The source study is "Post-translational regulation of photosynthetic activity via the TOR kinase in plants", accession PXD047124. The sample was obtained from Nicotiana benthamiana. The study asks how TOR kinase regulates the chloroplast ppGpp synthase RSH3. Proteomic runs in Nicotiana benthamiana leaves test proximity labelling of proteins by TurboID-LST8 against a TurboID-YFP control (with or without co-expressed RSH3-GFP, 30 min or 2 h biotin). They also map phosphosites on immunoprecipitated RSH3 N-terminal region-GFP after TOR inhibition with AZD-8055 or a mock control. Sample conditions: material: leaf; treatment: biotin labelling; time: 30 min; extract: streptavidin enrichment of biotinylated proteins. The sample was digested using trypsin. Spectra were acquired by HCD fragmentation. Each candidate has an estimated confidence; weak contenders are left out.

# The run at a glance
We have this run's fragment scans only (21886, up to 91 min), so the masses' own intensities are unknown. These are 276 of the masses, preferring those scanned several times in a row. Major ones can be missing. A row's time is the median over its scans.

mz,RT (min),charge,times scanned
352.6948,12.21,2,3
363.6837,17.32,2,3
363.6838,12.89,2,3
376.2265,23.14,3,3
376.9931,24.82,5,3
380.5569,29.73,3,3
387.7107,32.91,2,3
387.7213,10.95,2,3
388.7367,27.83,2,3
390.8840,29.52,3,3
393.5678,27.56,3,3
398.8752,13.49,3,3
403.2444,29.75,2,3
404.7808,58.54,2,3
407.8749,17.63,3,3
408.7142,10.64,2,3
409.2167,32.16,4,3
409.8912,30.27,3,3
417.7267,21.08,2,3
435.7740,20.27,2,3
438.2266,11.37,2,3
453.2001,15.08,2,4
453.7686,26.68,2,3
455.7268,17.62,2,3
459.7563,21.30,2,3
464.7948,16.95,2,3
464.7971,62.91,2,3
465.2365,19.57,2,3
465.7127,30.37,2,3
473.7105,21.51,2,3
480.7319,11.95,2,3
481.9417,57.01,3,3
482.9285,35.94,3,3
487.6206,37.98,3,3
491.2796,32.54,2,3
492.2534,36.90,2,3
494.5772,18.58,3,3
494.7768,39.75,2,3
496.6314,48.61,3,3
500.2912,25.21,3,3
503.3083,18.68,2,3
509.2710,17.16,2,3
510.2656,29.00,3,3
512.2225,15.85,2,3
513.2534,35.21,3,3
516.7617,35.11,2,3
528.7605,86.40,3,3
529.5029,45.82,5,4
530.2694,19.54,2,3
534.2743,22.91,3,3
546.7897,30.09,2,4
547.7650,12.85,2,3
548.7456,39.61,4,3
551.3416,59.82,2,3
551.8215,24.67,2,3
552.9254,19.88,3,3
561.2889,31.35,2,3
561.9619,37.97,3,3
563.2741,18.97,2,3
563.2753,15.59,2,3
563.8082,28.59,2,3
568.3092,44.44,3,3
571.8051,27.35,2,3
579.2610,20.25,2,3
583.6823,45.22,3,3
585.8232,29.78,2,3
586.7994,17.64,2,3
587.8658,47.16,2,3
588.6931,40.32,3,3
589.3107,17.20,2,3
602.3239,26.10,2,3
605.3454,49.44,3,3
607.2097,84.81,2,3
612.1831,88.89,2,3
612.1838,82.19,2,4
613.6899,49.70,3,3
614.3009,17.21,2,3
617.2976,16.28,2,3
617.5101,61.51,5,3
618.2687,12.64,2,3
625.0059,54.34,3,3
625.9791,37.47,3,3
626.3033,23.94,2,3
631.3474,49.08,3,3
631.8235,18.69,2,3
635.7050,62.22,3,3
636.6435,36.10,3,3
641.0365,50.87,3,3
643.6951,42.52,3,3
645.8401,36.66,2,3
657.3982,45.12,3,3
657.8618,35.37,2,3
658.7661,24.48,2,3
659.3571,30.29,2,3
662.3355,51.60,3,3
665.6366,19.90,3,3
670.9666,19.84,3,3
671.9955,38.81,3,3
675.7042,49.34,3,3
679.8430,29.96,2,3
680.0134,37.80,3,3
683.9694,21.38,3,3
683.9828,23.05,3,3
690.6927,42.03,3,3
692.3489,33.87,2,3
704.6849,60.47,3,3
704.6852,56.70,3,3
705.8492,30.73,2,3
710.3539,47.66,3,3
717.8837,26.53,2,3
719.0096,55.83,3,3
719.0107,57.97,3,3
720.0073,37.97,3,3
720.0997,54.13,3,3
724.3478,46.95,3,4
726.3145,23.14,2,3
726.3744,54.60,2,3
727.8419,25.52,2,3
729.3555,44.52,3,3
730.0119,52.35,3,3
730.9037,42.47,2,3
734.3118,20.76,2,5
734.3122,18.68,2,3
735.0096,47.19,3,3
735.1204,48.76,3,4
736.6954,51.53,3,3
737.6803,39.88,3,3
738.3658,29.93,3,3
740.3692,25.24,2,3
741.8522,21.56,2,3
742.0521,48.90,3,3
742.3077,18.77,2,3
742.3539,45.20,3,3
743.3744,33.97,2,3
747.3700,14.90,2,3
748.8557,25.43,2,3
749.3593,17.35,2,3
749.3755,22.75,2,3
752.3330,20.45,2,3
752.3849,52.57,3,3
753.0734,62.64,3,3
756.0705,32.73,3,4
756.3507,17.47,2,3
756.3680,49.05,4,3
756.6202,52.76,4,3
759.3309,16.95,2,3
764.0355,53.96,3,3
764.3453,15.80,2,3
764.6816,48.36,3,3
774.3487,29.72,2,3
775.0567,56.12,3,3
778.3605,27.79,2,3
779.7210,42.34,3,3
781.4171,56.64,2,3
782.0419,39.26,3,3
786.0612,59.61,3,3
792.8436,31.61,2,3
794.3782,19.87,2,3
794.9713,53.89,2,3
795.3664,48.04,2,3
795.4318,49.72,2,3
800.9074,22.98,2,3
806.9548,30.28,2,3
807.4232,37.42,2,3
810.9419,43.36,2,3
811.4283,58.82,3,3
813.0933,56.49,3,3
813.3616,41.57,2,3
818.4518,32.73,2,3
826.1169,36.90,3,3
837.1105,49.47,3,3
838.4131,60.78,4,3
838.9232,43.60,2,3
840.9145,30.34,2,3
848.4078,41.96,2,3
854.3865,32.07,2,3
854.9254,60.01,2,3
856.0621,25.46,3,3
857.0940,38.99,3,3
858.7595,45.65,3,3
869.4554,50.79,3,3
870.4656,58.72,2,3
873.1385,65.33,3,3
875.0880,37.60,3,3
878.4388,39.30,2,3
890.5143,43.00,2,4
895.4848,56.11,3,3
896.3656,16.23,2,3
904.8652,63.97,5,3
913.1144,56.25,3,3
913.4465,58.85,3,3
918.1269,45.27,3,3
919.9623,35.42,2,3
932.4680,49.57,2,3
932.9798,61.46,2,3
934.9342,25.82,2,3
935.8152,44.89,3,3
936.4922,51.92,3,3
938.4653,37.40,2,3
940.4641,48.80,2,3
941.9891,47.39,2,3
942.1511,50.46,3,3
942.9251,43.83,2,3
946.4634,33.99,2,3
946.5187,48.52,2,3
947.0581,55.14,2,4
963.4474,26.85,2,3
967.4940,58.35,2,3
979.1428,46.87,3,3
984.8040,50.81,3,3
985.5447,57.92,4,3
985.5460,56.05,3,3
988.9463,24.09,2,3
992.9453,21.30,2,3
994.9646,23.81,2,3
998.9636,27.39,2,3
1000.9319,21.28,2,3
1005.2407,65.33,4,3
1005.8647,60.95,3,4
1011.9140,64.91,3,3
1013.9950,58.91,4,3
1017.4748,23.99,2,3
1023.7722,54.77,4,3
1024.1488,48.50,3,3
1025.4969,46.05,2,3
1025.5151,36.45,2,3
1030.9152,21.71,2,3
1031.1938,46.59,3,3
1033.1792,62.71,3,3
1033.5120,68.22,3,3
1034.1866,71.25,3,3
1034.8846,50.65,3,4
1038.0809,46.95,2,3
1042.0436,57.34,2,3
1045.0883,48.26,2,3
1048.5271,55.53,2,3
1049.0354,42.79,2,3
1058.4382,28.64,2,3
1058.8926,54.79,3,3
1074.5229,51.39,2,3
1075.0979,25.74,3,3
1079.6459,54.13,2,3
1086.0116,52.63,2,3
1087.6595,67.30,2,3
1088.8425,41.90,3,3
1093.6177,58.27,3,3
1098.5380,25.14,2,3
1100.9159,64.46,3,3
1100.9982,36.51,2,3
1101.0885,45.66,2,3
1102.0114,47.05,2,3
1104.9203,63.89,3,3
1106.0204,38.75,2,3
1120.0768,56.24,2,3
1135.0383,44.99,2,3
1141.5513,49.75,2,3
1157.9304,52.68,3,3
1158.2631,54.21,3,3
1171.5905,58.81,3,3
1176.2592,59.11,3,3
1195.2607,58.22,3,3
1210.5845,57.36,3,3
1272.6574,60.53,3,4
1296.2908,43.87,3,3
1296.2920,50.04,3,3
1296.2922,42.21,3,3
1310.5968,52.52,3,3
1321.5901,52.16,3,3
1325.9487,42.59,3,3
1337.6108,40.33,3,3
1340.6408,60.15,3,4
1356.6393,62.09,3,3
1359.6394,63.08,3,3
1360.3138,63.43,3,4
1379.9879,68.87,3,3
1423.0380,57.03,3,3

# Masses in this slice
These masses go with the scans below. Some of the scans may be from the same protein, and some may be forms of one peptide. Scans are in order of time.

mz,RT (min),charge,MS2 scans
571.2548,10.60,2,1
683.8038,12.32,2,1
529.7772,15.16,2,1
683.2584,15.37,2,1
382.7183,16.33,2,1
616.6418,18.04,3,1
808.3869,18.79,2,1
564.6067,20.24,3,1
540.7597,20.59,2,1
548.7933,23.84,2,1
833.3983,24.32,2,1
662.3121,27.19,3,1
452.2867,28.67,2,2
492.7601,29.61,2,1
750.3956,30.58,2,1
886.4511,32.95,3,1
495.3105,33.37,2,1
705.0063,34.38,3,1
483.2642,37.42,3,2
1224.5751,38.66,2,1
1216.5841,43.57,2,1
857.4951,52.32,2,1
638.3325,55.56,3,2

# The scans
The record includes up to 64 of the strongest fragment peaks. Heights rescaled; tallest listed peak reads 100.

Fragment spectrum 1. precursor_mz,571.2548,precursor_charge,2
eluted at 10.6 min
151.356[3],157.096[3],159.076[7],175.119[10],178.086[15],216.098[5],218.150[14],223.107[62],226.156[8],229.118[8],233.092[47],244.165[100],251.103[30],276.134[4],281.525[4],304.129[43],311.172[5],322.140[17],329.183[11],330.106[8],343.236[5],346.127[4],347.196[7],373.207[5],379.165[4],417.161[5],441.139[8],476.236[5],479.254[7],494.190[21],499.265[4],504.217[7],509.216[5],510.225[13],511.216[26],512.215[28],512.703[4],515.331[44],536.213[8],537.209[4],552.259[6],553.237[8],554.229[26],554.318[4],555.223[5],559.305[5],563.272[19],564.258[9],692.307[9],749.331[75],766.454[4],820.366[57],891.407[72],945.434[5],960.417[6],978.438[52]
Annotation: y2 (218.150), y3 (347.196), y4 (476.236), y5 (563.272), y6 (692.307), y7 (749.331), y8 (820.366), y9 (891.407), y10 (978.438), b2 (251.103), b3 (322.140), y3-H2O (329.183), b2-H2O (233.092), b3-H2O (304.129), a2 (223.107), SA internal (159.076), ESE internal (346.127), SEEA internal (417.161)
First choice: YSAAGESEEAK (confident)

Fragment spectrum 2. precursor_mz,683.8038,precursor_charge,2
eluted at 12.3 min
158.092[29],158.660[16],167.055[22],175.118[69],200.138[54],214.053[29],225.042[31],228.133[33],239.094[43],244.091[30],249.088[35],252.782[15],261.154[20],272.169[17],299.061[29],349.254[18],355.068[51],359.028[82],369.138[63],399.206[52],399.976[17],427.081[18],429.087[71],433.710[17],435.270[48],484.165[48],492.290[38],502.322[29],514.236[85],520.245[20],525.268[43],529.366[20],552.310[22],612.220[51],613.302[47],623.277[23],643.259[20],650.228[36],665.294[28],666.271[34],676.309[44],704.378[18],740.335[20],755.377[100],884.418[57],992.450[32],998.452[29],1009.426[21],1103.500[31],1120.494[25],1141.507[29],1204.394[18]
Annotation: y1 (175.118), y3 (399.206), y4 (514.236), y5 (613.302), y7 (755.377), y9 (998.452), b3 (369.138), b4 (484.165), b5 (612.220), y1-NH3 (158.092), y8-NH3++ (433.710)
First choice: (-17.03)-QEQDQAAVDSHR (confident)

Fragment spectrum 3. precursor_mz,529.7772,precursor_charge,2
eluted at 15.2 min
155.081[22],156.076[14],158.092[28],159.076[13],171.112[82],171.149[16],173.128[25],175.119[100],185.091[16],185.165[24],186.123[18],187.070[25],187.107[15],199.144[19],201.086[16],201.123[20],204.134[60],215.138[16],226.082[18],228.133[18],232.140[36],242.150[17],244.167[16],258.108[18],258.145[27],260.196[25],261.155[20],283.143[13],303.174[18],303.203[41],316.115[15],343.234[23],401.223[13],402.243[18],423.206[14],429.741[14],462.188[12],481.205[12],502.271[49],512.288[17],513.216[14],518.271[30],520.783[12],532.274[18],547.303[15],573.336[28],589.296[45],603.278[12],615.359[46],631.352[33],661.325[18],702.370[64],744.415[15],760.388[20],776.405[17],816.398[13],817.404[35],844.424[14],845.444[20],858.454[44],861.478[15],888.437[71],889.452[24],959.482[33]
Annotation: y3 (303.203), y5 (532.274), y6 (589.296), y7 (702.370), y8 (817.404), y9 (888.437), y10 (959.482), b2 (171.112), b3 (242.150), AAD internal (258.108)
First choice: VAADLGNN(+0.98)GVK (probable)

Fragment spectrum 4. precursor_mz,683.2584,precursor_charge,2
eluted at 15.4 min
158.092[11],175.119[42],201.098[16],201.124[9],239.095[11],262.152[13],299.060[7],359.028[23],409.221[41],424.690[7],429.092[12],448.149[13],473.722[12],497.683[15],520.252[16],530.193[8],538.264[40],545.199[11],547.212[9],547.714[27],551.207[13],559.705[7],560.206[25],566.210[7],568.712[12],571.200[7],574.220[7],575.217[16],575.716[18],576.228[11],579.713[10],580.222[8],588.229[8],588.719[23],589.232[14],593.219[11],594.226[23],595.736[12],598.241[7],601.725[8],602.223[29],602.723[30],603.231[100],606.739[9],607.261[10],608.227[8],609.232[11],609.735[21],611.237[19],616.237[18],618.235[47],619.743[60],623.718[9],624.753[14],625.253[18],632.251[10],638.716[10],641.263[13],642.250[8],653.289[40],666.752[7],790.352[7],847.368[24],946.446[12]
Annotation: no assignments
First choice: not identified

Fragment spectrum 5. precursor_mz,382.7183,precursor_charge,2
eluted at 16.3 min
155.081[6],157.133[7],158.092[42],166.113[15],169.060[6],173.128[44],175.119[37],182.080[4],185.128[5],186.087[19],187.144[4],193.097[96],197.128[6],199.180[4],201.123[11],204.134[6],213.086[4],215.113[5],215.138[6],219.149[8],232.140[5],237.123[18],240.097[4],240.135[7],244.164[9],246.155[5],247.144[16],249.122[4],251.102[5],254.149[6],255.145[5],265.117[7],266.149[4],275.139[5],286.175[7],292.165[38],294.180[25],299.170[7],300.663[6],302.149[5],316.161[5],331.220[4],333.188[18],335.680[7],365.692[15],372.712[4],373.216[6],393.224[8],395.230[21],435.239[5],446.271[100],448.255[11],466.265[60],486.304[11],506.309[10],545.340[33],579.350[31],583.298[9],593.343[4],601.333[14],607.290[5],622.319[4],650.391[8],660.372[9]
Annotation: y2 (294.180), y3 (395.230), y4 (466.265), y5 (579.350), y6 (650.391), b2 (186.087), b3 (299.170), y4-H2O (448.255), b2-NH3 (169.060), a2 (158.092), IAT internal (286.175)
First choice: NAIATFK (confident)

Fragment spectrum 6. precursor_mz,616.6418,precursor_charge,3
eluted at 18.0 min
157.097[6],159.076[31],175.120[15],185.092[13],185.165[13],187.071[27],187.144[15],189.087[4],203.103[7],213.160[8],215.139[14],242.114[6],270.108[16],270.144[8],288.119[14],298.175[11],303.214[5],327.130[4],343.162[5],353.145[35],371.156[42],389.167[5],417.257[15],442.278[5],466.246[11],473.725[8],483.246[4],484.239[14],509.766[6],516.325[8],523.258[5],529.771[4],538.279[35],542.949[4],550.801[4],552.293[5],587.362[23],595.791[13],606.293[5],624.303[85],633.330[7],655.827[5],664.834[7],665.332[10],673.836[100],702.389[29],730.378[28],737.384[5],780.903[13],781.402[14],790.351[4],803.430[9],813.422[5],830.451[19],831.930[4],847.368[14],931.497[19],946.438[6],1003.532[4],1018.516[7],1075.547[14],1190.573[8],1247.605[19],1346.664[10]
Annotation: y1 (175.120), y2 (303.214), y3 (417.257), y4 (516.325), y5 (587.362), y6 (702.389), y7 (830.451), y8 (931.497), y8++ (466.246), y9++ (509.766), y10 (1075.547), y10++ (538.279), y11 (1190.573), y11++ (595.791), y12 (1247.605), y12++ (624.303), y13 (1346.664), y13++ (673.836), y14++ (730.378), y15++ (780.903), b2 (187.071), b3 (288.119), b4 (389.167), y7-NH3 (813.422), y13-H2O++ (664.834), b3-H2O (270.108), b4-H2O (371.156), b5-H2O (484.239), a2 (159.076), VG internal (157.097), TT-H2O internal (185.092), IV-CO internal (185.165), TI-CO internal (187.144), ST internal (189.087), TT internal (203.103), IV internal (213.160), TI internal (215.139), y13-H2O++ iso1 (665.332), y15++ iso1 (781.402)
First choice: DATTIVGDGSTQDAVNKR (confident)

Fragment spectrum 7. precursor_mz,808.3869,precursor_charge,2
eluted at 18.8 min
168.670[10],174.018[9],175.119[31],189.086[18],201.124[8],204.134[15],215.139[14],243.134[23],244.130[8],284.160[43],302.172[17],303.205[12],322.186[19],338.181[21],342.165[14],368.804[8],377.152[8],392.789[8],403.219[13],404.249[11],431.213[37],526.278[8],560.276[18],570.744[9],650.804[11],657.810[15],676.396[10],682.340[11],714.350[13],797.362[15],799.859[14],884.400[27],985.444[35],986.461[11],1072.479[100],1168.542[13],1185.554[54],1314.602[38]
Annotation: y3 (404.249), y5 (682.340), y6 (797.362), y7 (884.400), y8 (985.444), y9 (1072.479), y10 (1185.554), y11 (1314.602), y11++ (657.810), y12++ (714.350), b2 (189.086), b3 (302.172), b4 (431.213), y10-NH3 (1168.542), b3-H2O (284.160), a4 (403.219), LS internal (201.124), TI internal (215.139), IE internal (243.134), DK internal (244.130)
First choice: STIELSTSDYDKEK (confident)

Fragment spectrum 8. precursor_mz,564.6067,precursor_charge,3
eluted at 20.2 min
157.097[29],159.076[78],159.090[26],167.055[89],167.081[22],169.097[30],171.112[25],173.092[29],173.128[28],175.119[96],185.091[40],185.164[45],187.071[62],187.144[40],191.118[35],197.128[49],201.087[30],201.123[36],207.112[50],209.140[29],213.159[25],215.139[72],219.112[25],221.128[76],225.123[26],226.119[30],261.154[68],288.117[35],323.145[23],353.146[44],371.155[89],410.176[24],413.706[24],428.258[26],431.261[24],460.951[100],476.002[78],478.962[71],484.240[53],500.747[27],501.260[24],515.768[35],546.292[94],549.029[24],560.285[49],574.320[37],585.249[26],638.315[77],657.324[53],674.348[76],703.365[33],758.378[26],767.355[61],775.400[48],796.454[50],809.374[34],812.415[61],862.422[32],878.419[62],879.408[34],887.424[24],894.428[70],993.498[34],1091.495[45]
Compared with scan 6, the neutral mass is about 156.11 Da lighter. Shared peaks include scan 6's b2 and b3. Moved by the same mass: that scan's y3 to 261.154 (y2 here), y5 to 431.261 (y4 here), y6 to 546.292 (y5 here), y7 to 674.348 (y6 here), y8 to 775.400 (y7 here).
Annotation: y2 (261.154), y4 (431.261), y5 (546.292), y6 (674.348), y7 (775.400), y8 (862.422), y11 (1091.495), b2 (187.071), b3 (288.117), y6-NH3 (657.324), y7-NH3 (758.378), b4-H2O (371.155), b5-H2O (484.240), a2 (159.076)
First choice: DATTIVGDGSTQDAVNK (confident)

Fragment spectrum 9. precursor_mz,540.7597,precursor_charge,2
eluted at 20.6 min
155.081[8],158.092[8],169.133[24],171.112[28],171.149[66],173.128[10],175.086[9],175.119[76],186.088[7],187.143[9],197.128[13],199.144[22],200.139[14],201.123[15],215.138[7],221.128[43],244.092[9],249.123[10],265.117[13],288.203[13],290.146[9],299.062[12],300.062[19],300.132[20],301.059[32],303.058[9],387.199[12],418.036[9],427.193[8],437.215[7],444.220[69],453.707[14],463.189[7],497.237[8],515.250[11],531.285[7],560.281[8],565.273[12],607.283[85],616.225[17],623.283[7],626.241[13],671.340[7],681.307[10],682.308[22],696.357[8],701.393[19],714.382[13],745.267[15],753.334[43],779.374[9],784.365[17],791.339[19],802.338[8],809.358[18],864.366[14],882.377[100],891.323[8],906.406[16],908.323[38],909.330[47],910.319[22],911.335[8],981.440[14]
Annotation: y1 (175.119), y2 (290.146), y3 (437.215), y4 (565.273), y6 (753.334), y7 (882.377), y8 (981.440), b2 (199.144), b8 (906.406), y1-NH3 (158.092), y7-H2O (864.366), a2 (171.149)
First choice: VVEGMQFDR (confident)

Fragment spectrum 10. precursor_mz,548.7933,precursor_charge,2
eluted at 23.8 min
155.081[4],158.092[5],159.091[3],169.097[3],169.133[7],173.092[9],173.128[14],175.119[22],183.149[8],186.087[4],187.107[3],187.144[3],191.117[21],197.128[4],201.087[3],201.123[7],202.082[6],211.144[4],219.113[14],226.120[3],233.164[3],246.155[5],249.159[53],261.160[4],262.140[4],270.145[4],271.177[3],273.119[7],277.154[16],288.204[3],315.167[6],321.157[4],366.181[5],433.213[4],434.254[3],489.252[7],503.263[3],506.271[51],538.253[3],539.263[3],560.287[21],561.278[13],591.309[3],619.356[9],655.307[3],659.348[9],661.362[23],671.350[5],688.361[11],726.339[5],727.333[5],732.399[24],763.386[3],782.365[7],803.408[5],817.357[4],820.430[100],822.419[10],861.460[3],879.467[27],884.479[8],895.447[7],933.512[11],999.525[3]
Annotation: y4 (506.271), y5 (619.356), y7 (820.430), y8 (933.512), b2 (277.154), b5 (591.309), y7-NH3 (803.408), a2 (249.159), LSN internal (315.167)
First choice: YLSNIMDLK (likely)

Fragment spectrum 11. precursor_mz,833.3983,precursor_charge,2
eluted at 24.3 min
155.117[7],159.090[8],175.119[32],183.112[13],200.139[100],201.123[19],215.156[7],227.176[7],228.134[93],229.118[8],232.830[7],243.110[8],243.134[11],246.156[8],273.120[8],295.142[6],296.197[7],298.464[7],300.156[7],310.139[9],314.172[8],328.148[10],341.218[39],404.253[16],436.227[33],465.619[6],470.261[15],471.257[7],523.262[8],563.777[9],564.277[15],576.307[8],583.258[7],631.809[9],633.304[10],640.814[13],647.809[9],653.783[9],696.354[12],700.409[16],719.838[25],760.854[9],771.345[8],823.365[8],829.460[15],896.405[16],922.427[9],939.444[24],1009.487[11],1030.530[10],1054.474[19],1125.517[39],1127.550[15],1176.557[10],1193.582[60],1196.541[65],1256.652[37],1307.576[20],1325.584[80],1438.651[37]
Annotation: y3 (404.253), y5 (696.354), y7 (939.444), y8 (1054.474), y9 (1125.517), y10 (1196.541), y11 (1325.584), y12++ (719.838), b2 (228.134), b3 (341.218), b4 (470.261), y11-H2O (1307.576), a2 (200.139), LI internal (227.176), IE internal (243.134), IEA internal (314.172)
First choice: NLIEAADQDYEKEK (confident)

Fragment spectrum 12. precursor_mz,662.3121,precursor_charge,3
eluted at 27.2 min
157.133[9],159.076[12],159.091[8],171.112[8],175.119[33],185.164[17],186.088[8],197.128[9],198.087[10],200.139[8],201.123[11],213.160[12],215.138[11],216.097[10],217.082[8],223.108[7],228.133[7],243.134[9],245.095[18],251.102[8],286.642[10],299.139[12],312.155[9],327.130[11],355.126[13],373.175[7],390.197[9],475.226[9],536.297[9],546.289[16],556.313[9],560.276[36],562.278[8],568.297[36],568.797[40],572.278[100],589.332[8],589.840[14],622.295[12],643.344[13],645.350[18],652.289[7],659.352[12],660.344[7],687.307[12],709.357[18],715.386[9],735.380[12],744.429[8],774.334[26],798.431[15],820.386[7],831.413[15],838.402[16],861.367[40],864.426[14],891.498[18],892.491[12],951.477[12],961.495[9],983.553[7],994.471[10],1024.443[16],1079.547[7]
Annotation: y1 (175.119), y4 (475.226), y5 (572.278), y5++ (286.642), y6 (687.307), y7 (774.334), y8 (861.367), y9 (1024.443), b2 (213.160), b5 (556.313), b7 (798.431), b8 (961.495), a2 (185.164), DPN internal (327.130)
First choice: VLSQQIEYYSSDPNADR (confident)

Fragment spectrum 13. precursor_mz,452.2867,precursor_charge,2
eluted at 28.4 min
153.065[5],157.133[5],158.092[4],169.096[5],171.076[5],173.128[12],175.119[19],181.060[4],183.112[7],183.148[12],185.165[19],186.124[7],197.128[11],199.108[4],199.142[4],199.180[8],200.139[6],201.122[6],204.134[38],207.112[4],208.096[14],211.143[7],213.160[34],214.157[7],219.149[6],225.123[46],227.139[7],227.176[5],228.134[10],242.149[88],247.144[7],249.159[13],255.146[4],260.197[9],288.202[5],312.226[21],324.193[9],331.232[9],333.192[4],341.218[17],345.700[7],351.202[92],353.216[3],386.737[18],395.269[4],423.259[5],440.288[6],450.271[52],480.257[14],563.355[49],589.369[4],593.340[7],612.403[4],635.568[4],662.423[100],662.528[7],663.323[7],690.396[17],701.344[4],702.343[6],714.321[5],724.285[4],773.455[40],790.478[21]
Annotation: y2 (204.134), y3 (351.202), y4 (450.271), y5 (563.355), y6 (662.423), y7 (790.478), b2 (242.149), b3 (341.218), y2-H2O (186.124), y3-H2O (333.192), y7-NH3 (773.455), b2-NH3 (225.123), b3-NH3 (324.193), a2 (214.157), VI-CO internal (185.165), QV-CO internal (200.139), VI internal (213.160), VF-CO internal (219.149), QV internal (228.134), VF internal (247.144), VIV internal (312.226), QVIV internal (440.288)
First choice: LQVIVFGK (confident)

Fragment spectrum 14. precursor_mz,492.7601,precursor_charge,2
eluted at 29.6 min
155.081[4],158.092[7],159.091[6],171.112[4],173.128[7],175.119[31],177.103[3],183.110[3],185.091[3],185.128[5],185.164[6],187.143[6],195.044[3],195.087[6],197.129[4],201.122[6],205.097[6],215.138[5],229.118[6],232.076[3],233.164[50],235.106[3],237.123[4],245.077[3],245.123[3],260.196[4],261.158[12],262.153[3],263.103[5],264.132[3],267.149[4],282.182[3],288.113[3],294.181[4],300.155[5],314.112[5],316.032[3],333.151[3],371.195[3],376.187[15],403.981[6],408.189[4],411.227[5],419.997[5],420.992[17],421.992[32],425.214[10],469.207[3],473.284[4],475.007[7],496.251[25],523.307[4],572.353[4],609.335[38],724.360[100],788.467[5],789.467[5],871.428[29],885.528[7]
Annotation: y1 (175.119), y2 (262.153), y3 (425.214), y4 (496.251), y5 (609.335), y6 (724.360), y7 (871.428), b2 (261.158), b3 (376.187), y1-NH3 (158.092), y2-NH3 (245.123), y3-NH3 (408.189), a2 (233.164), LA internal (185.128), DL-CO internal (201.122), DL internal (229.118), AY internal (235.106), FD internal (263.103), DLA internal (300.155)
First choice: LFDLAYSR (confident)

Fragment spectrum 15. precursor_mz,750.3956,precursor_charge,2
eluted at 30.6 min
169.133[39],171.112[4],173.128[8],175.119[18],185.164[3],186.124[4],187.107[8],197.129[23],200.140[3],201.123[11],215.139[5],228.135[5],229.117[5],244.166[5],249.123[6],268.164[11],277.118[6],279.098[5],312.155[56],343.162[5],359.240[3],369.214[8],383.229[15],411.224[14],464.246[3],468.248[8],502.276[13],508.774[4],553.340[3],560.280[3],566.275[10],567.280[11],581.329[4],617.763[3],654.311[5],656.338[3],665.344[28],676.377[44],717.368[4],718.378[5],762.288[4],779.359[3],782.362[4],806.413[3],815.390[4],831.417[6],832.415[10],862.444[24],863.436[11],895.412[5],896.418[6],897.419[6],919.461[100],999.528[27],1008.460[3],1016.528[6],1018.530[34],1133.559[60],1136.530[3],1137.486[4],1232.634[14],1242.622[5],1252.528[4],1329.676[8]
Annotation: y1 (175.119), y3 (359.240), y6 (676.377), y8 (862.444), y9 (919.461), y10 (1018.530), y11 (1133.559), y11++ (567.280), y12 (1232.634), y13 (1329.676), y13++ (665.344), b2 (171.112), b3 (268.164), b6 (581.329), y13-H2O++ (656.338), b5-H2O (464.246), PV-CO internal (169.133), PV internal (197.129), PVD internal (312.155), VGGE internal (343.162), PVDV internal (411.224), PVDVG internal (468.248)
First choice: GLPVDVGGEPGYAIR (confident)

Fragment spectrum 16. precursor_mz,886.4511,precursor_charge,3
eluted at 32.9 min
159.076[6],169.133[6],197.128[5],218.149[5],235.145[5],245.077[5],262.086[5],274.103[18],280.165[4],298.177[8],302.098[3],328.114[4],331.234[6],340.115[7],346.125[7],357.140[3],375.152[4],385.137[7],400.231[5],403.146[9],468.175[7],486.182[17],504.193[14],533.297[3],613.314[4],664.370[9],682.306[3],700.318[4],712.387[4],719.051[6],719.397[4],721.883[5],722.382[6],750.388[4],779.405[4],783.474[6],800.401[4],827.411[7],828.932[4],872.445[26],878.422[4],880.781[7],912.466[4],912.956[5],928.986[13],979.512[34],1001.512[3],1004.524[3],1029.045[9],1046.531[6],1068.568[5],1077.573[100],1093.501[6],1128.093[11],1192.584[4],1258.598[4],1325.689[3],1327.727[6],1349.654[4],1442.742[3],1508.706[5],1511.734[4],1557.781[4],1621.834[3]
Annotation: y2 (218.149), y3 (331.234), y5 (533.297), y7 (719.397), y13 (1327.727), y13++ (664.370), y14 (1442.742), y14++ (721.883), y15 (1557.781), y15++ (779.405), y16++ (828.932), y17++ (872.445), y18++ (928.986), y19++ (979.512), y20++ (1029.045), y21++ (1077.573), y22++ (1128.093), b2 (159.076), b3 (274.103), b4 (403.146), b5 (504.193), b7 (700.318), y21-H2O++ (1068.568), b4-H2O (385.137), b5-H2O (486.182), b7-H2O (682.306), a4 (375.152), p-NH3+++ (880.781), PV-CO internal (169.133), PV internal (197.128), DE internal (245.077), TPV-H2O internal (280.165), TPV internal (298.177), GDE internal (302.098), DET-H2O internal (328.114), DET internal (346.125), y14++ iso1 (722.382)
First choice: TGDETPVTISVDDGIRPNASVSDLAK (confident)

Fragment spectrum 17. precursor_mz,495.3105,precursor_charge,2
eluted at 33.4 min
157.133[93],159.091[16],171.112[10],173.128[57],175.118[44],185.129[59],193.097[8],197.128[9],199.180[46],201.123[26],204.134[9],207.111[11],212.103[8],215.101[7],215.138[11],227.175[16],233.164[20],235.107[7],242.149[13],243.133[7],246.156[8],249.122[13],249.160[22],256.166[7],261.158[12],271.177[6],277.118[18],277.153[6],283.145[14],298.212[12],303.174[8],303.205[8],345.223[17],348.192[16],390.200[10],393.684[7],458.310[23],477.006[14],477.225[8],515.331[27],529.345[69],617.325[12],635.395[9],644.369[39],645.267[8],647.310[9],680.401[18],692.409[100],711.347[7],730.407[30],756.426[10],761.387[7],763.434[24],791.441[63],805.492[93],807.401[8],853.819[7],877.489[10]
Annotation: y1 (175.118), y2 (246.156), y3 (345.223), y4 (458.310), y5 (529.345), y6 (692.409), y7 (805.492), b2 (185.129), b3 (298.212), a2 (157.133), VA internal (171.112), IL-CO internal (199.180), YA-CO internal (207.111), IL internal (227.175), YA internal (235.107), LY-CO internal (249.160), LY internal (277.153), LYA internal (348.192)
First choice: AILYALVAR (confident)

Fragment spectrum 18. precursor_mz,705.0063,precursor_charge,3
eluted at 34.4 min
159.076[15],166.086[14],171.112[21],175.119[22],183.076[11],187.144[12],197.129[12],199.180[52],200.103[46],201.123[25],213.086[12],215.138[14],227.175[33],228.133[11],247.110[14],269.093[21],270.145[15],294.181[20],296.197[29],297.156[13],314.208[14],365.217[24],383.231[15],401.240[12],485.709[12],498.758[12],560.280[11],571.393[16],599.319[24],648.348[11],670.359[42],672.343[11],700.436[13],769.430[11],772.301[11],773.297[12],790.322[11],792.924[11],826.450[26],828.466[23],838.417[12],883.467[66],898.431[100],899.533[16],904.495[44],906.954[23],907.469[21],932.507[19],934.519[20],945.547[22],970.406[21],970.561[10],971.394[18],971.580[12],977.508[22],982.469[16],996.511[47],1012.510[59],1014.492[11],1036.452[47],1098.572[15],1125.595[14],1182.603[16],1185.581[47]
Annotation: y2 (294.181), y3 (365.217), y5 (599.319), y6 (670.359), y7 (769.430), y8 (826.450), y9 (883.467), y10 (1012.510), y11 (1125.595), b2 (159.076), b8 (790.322), b8-H2O (772.301), b10-H2O (970.406), b10-NH3 (971.394), GVA internal (228.133)
First choice: GTGTANQC(+57.02)PTIEGGVASFAFK (confident)

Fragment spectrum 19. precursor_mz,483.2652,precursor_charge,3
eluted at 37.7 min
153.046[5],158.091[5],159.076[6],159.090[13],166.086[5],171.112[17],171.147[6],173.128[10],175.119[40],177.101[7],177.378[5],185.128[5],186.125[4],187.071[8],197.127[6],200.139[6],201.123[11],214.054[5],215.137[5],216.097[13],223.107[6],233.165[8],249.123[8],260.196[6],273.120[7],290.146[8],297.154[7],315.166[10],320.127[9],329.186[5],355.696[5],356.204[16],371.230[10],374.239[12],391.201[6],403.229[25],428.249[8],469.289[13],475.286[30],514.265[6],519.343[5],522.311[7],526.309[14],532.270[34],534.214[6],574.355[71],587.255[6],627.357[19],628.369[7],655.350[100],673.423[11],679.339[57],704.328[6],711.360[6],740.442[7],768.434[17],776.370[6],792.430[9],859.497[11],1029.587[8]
Annotation: y2 (260.196), y3 (374.239), y4 (475.286), y5 (574.355), y6 (673.423), y10 (1029.587), b2 (171.112), b7 (704.328), VTN-H2O internal (297.154), VTN internal (315.166), TM(+15.99)A internal (320.127), AVVT internal (371.230), VTNL internal (428.249)
First choice: GITM(+15.99)AVDAVVTNLK (probable)
Probable second peptide in the scan: RAQLGEIFELDR (3+, m/z 482.93): y1 (175.119), y2 (290.146), b3 (356.204), y3 (403.229), b4 (469.289), b5 (526.309), y4 (532.270), b6 (655.350), y5 (679.339), b7 (768.434)

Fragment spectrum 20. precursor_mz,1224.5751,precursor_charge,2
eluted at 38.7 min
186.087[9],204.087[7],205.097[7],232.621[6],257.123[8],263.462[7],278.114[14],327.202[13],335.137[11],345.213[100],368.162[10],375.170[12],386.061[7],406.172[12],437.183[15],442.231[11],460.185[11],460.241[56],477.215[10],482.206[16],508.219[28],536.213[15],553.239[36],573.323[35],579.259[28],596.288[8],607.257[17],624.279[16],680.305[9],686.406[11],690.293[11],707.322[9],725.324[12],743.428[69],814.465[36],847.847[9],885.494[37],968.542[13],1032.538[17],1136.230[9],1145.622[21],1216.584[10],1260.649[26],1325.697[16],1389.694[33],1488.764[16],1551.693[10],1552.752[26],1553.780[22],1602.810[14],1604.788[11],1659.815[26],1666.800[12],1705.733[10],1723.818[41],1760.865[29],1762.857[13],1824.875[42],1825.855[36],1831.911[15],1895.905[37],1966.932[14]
Annotation: y3 (345.213), y4 (460.241), y5 (573.323), y6 (686.406), y7 (743.428), y8 (814.465), y9 (885.494), y10 (1032.538), y11 (1145.622), y12 (1260.649), y13 (1389.694), y14 (1552.752), y15 (1666.800), y16 (1723.818), y17 (1824.875), y18 (1895.905), y19 (1966.932), b2 (205.097), b3 (368.162), b4 (482.206), b5 (553.239), b6 (624.279), b7 (725.324), y3-H2O (327.202), y4-H2O (442.231), y10-CH4SO (968.542), y13-CH4SO (1325.697), y14-CH4SO (1488.764), y16-CH4SO (1659.815), y17-CH4SO (1760.865), y18-CH4SO (1831.911), b5-NH3 (536.213), NA internal (186.087), NAA internal (257.123), YN internal (278.114), GYN internal (335.137), GYNA internal (406.172)
First choice: FGYNAATGNYEDLM(+15.99)AAGIIDPTK (confident)

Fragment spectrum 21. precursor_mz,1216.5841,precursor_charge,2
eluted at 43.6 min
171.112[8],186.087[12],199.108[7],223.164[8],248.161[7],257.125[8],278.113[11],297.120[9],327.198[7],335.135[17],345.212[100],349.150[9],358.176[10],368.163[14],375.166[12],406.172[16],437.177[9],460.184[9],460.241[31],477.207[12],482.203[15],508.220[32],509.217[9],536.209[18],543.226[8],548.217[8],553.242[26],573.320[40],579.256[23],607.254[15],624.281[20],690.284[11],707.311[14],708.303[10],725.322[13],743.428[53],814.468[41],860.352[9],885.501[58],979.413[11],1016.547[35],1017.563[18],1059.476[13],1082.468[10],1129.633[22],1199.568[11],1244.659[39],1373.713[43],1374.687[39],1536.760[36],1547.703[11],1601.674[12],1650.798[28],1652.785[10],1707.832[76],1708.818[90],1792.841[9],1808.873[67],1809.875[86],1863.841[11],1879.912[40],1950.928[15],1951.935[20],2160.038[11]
Compared with scan 20, the neutral mass is about 15.98 Da lighter. Recurring here: that scan's b6, b7, y3, y4, y5, y7, y8 and y9. Moved by the same mass: that scan's y10 to 1016.547, y11 to 1129.633, y12 to 1244.659, y13 to 1373.713, y14 to 1536.760.
Annotation: y2 (248.161), y3 (345.212), y4 (460.241), y5 (573.320), y7 (743.428), y8 (814.468), y9 (885.501), y10 (1016.547), y11 (1129.633), y12 (1244.659), y13 (1373.713), y14 (1536.760), y15 (1650.798), y16 (1707.832), y17 (1808.873), y18 (1879.912), y19 (1950.928), b3 (368.163), b4 (482.203), b5 (553.242), b6 (624.281), b7 (725.322), y3-H2O (327.198), b5-NH3 (536.209), b6-NH3 (607.254), b7-H2O (707.311), b7-NH3 (708.303), b15-NH3 (1601.674), GI internal (171.112), NA internal (186.087), PT internal (199.108), NAA internal (257.125), YN internal (278.113), GYN internal (335.135), YNA internal (349.150), GYNA internal (406.172), y17 iso1 (1809.875), y19 iso1 (1951.935)
First choice: FGYNAATGNYEDLMAAGIIDPTK (probable)

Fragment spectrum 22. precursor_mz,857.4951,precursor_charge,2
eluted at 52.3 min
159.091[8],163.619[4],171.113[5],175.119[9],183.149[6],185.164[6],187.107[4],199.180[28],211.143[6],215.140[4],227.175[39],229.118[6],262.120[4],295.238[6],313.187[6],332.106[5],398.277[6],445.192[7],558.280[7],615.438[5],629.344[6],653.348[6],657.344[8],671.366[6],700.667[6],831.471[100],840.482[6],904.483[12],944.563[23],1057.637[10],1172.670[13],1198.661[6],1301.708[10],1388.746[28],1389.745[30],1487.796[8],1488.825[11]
Annotation: y1 (175.119), y7 (831.471), y8 (944.563), y9 (1057.637), y10 (1172.670), y11 (1301.708), y12 (1388.746), y13 (1487.796), b2 (227.175), b6 (657.344), a2 (199.180), LP-CO internal (183.149), VS internal (187.107), LP internal (211.143), DL internal (229.118), SED internal (332.106), SEDL internal (445.192), y12 iso1 (1389.745)
First choice: LLVSEDLLPFGELLR (confident)

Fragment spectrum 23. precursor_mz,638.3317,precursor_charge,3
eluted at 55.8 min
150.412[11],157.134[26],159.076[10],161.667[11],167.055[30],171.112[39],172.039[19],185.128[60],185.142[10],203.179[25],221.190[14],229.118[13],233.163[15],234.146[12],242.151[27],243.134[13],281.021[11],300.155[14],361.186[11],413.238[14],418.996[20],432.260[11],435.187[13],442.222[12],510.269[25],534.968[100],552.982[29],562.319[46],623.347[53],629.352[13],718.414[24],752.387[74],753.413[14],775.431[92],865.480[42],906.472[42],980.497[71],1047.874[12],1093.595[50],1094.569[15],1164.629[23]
Annotation: y2 (234.146), y6 (562.319), y8 (718.414), y9 (775.431), y10 (906.472), b2 (171.112), b3 (242.151), AAFA internal (361.186), FATD internal (435.187)
First choice: GLAAFATDFLMGGVSAAVSK (probable)

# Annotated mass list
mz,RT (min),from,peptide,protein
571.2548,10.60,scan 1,YSAAGESEEAK,Fructose-bisphosphate aldolase (A0A1U7WAF3)
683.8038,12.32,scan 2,(-17.03)-QEQDQAAVDSHR,acetyl-CoA C-acyltransferase (A0A1U7X0N9)
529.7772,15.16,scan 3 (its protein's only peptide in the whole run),VAADLGNN(+0.98)GVK,Protein vip1 isoform X1 (A0A1U7X6P6) (rests on one peptide)
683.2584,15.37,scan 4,unassigned,-
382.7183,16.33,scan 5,NAIATFK,Large ribosomal subunit protein uL5c (A0A1U7WU21)
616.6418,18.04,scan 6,DATTIVGDGSTQDAVNKR,"Chaperonin 60 subunit beta 2, chloroplastic (A0A1U7XDU4)"
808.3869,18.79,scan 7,STIELSTSDYDKEK,"a variant or close relative of Chaperonin CPN60-2, mitochondrial-like (A0A1U7V0A8)"
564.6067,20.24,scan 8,DATTIVGDGSTQDAVNK,"Chaperonin 60 subunit beta 2, chloroplastic (A0A1U7XDU4)"
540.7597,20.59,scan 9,VVEGMQFDR,"Chaperonin 60 subunit beta 2, chloroplastic (A0A1U7XDU4)"
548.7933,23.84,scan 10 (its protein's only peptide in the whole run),YLSNIMDLK (uncertain),"ARGOS-like protein (A0A1U7W918), if the peptide is right (rests on one peptide)"
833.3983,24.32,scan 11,NLIEAADQDYEKEK,"Chaperonin 60 subunit beta 2, chloroplastic (A0A1U7XDU4)"
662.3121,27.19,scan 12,VLSQQIEYYSSDPNADR,Vesicle-associated membrane protein 711 (A0A1U7YTB2)
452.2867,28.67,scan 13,LQVIVFGK,ADP/ATP translocase (A0A1U7VG88)
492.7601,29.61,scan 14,LFDLAYSR,"Long chain acyl-CoA synthetase 9, chloroplastic-like (A0A1S4AN21)"
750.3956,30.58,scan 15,GLPVDVGGEPGYAIR,"Long chain acyl-CoA synthetase 9, chloroplastic-like (A0A1S4AN21)"
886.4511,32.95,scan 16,TGDETPVTISVDDGIRPNASVSDLAK,acetyl-CoA C-acyltransferase (A0A1U7X0N9)
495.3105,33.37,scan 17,AILYALVAR,Vesicle-associated membrane protein 711 (A0A1U7YTB2)
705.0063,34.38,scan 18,GTGTANQC(+57.02)PTIEGGVASFAFK,a variant or close relative of PSBO
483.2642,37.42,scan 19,GITM(+15.99)AVDAVVTNLK,"Chaperonin CPN60-2, mitochondrial-like (A0A1U7V0A8)"
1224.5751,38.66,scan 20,FGYNAATGNYEDLM(+15.99)AAGIIDPTK,"Chaperonin 60 subunit beta 2, chloroplastic (A0A1U7XDU4)"
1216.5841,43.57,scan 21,FGYNAATGNYEDLMAAGIIDPTK,"Chaperonin 60 subunit beta 2, chloroplastic (A0A1U7XDU4)"
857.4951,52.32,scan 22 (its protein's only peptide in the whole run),LLVSEDLLPFGELLR,PPC (rests on one peptide)
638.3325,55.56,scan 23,GLAAFATDFLMGGVSAAVSK,ADP/ATP translocase (A0A1U7VG88)

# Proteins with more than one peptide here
- Scans 2 and 16: 2 peptides of acetyl-CoA C-acyltransferase (LOC104232816, A0A1U7X0N9, Nicotiana sylvestris). These scans cover residues 214-225 and 252-277 of its 464 residues.
- Scans 6, 8, 9, 11, 20 and 21: 5 peptides of Chaperonin 60 subunit beta 2, chloroplastic (LOC104237729, A0A1U7XDU4, Nicotiana sylvestris). These scans cover residues 242-250, 381-398, 404-417 and 532-554 of its 599 residues.
- Scans 7 and 19: 2 peptides of Chaperonin CPN60-2, mitochondrial-like (LOC104211120, A0A1U7V0A8, Nicotiana sylvestris) or of its close relatives.
- Scans 12 and 17: 2 peptides of Vesicle-associated membrane protein 711 (LOC104247672, A0A1U7YTB2, Nicotiana sylvestris). These scans cover residues 2-10 and 110-126 of its 220 residues.
- Scans 13 and 23: 2 peptides of ADP/ATP translocase (LOC104213124, A0A1U7VG88, Nicotiana sylvestris). These scans cover residues 132-151 and 422-429 of its 436 residues.
- Scans 14 and 15: 2 peptides of Long chain acyl-CoA synthetase 9, chloroplastic-like (LOC107799429, A0A1S4AN21, Nicotiana tabacum). These scans cover residues 28-42 and 377-384 of its 695 residues.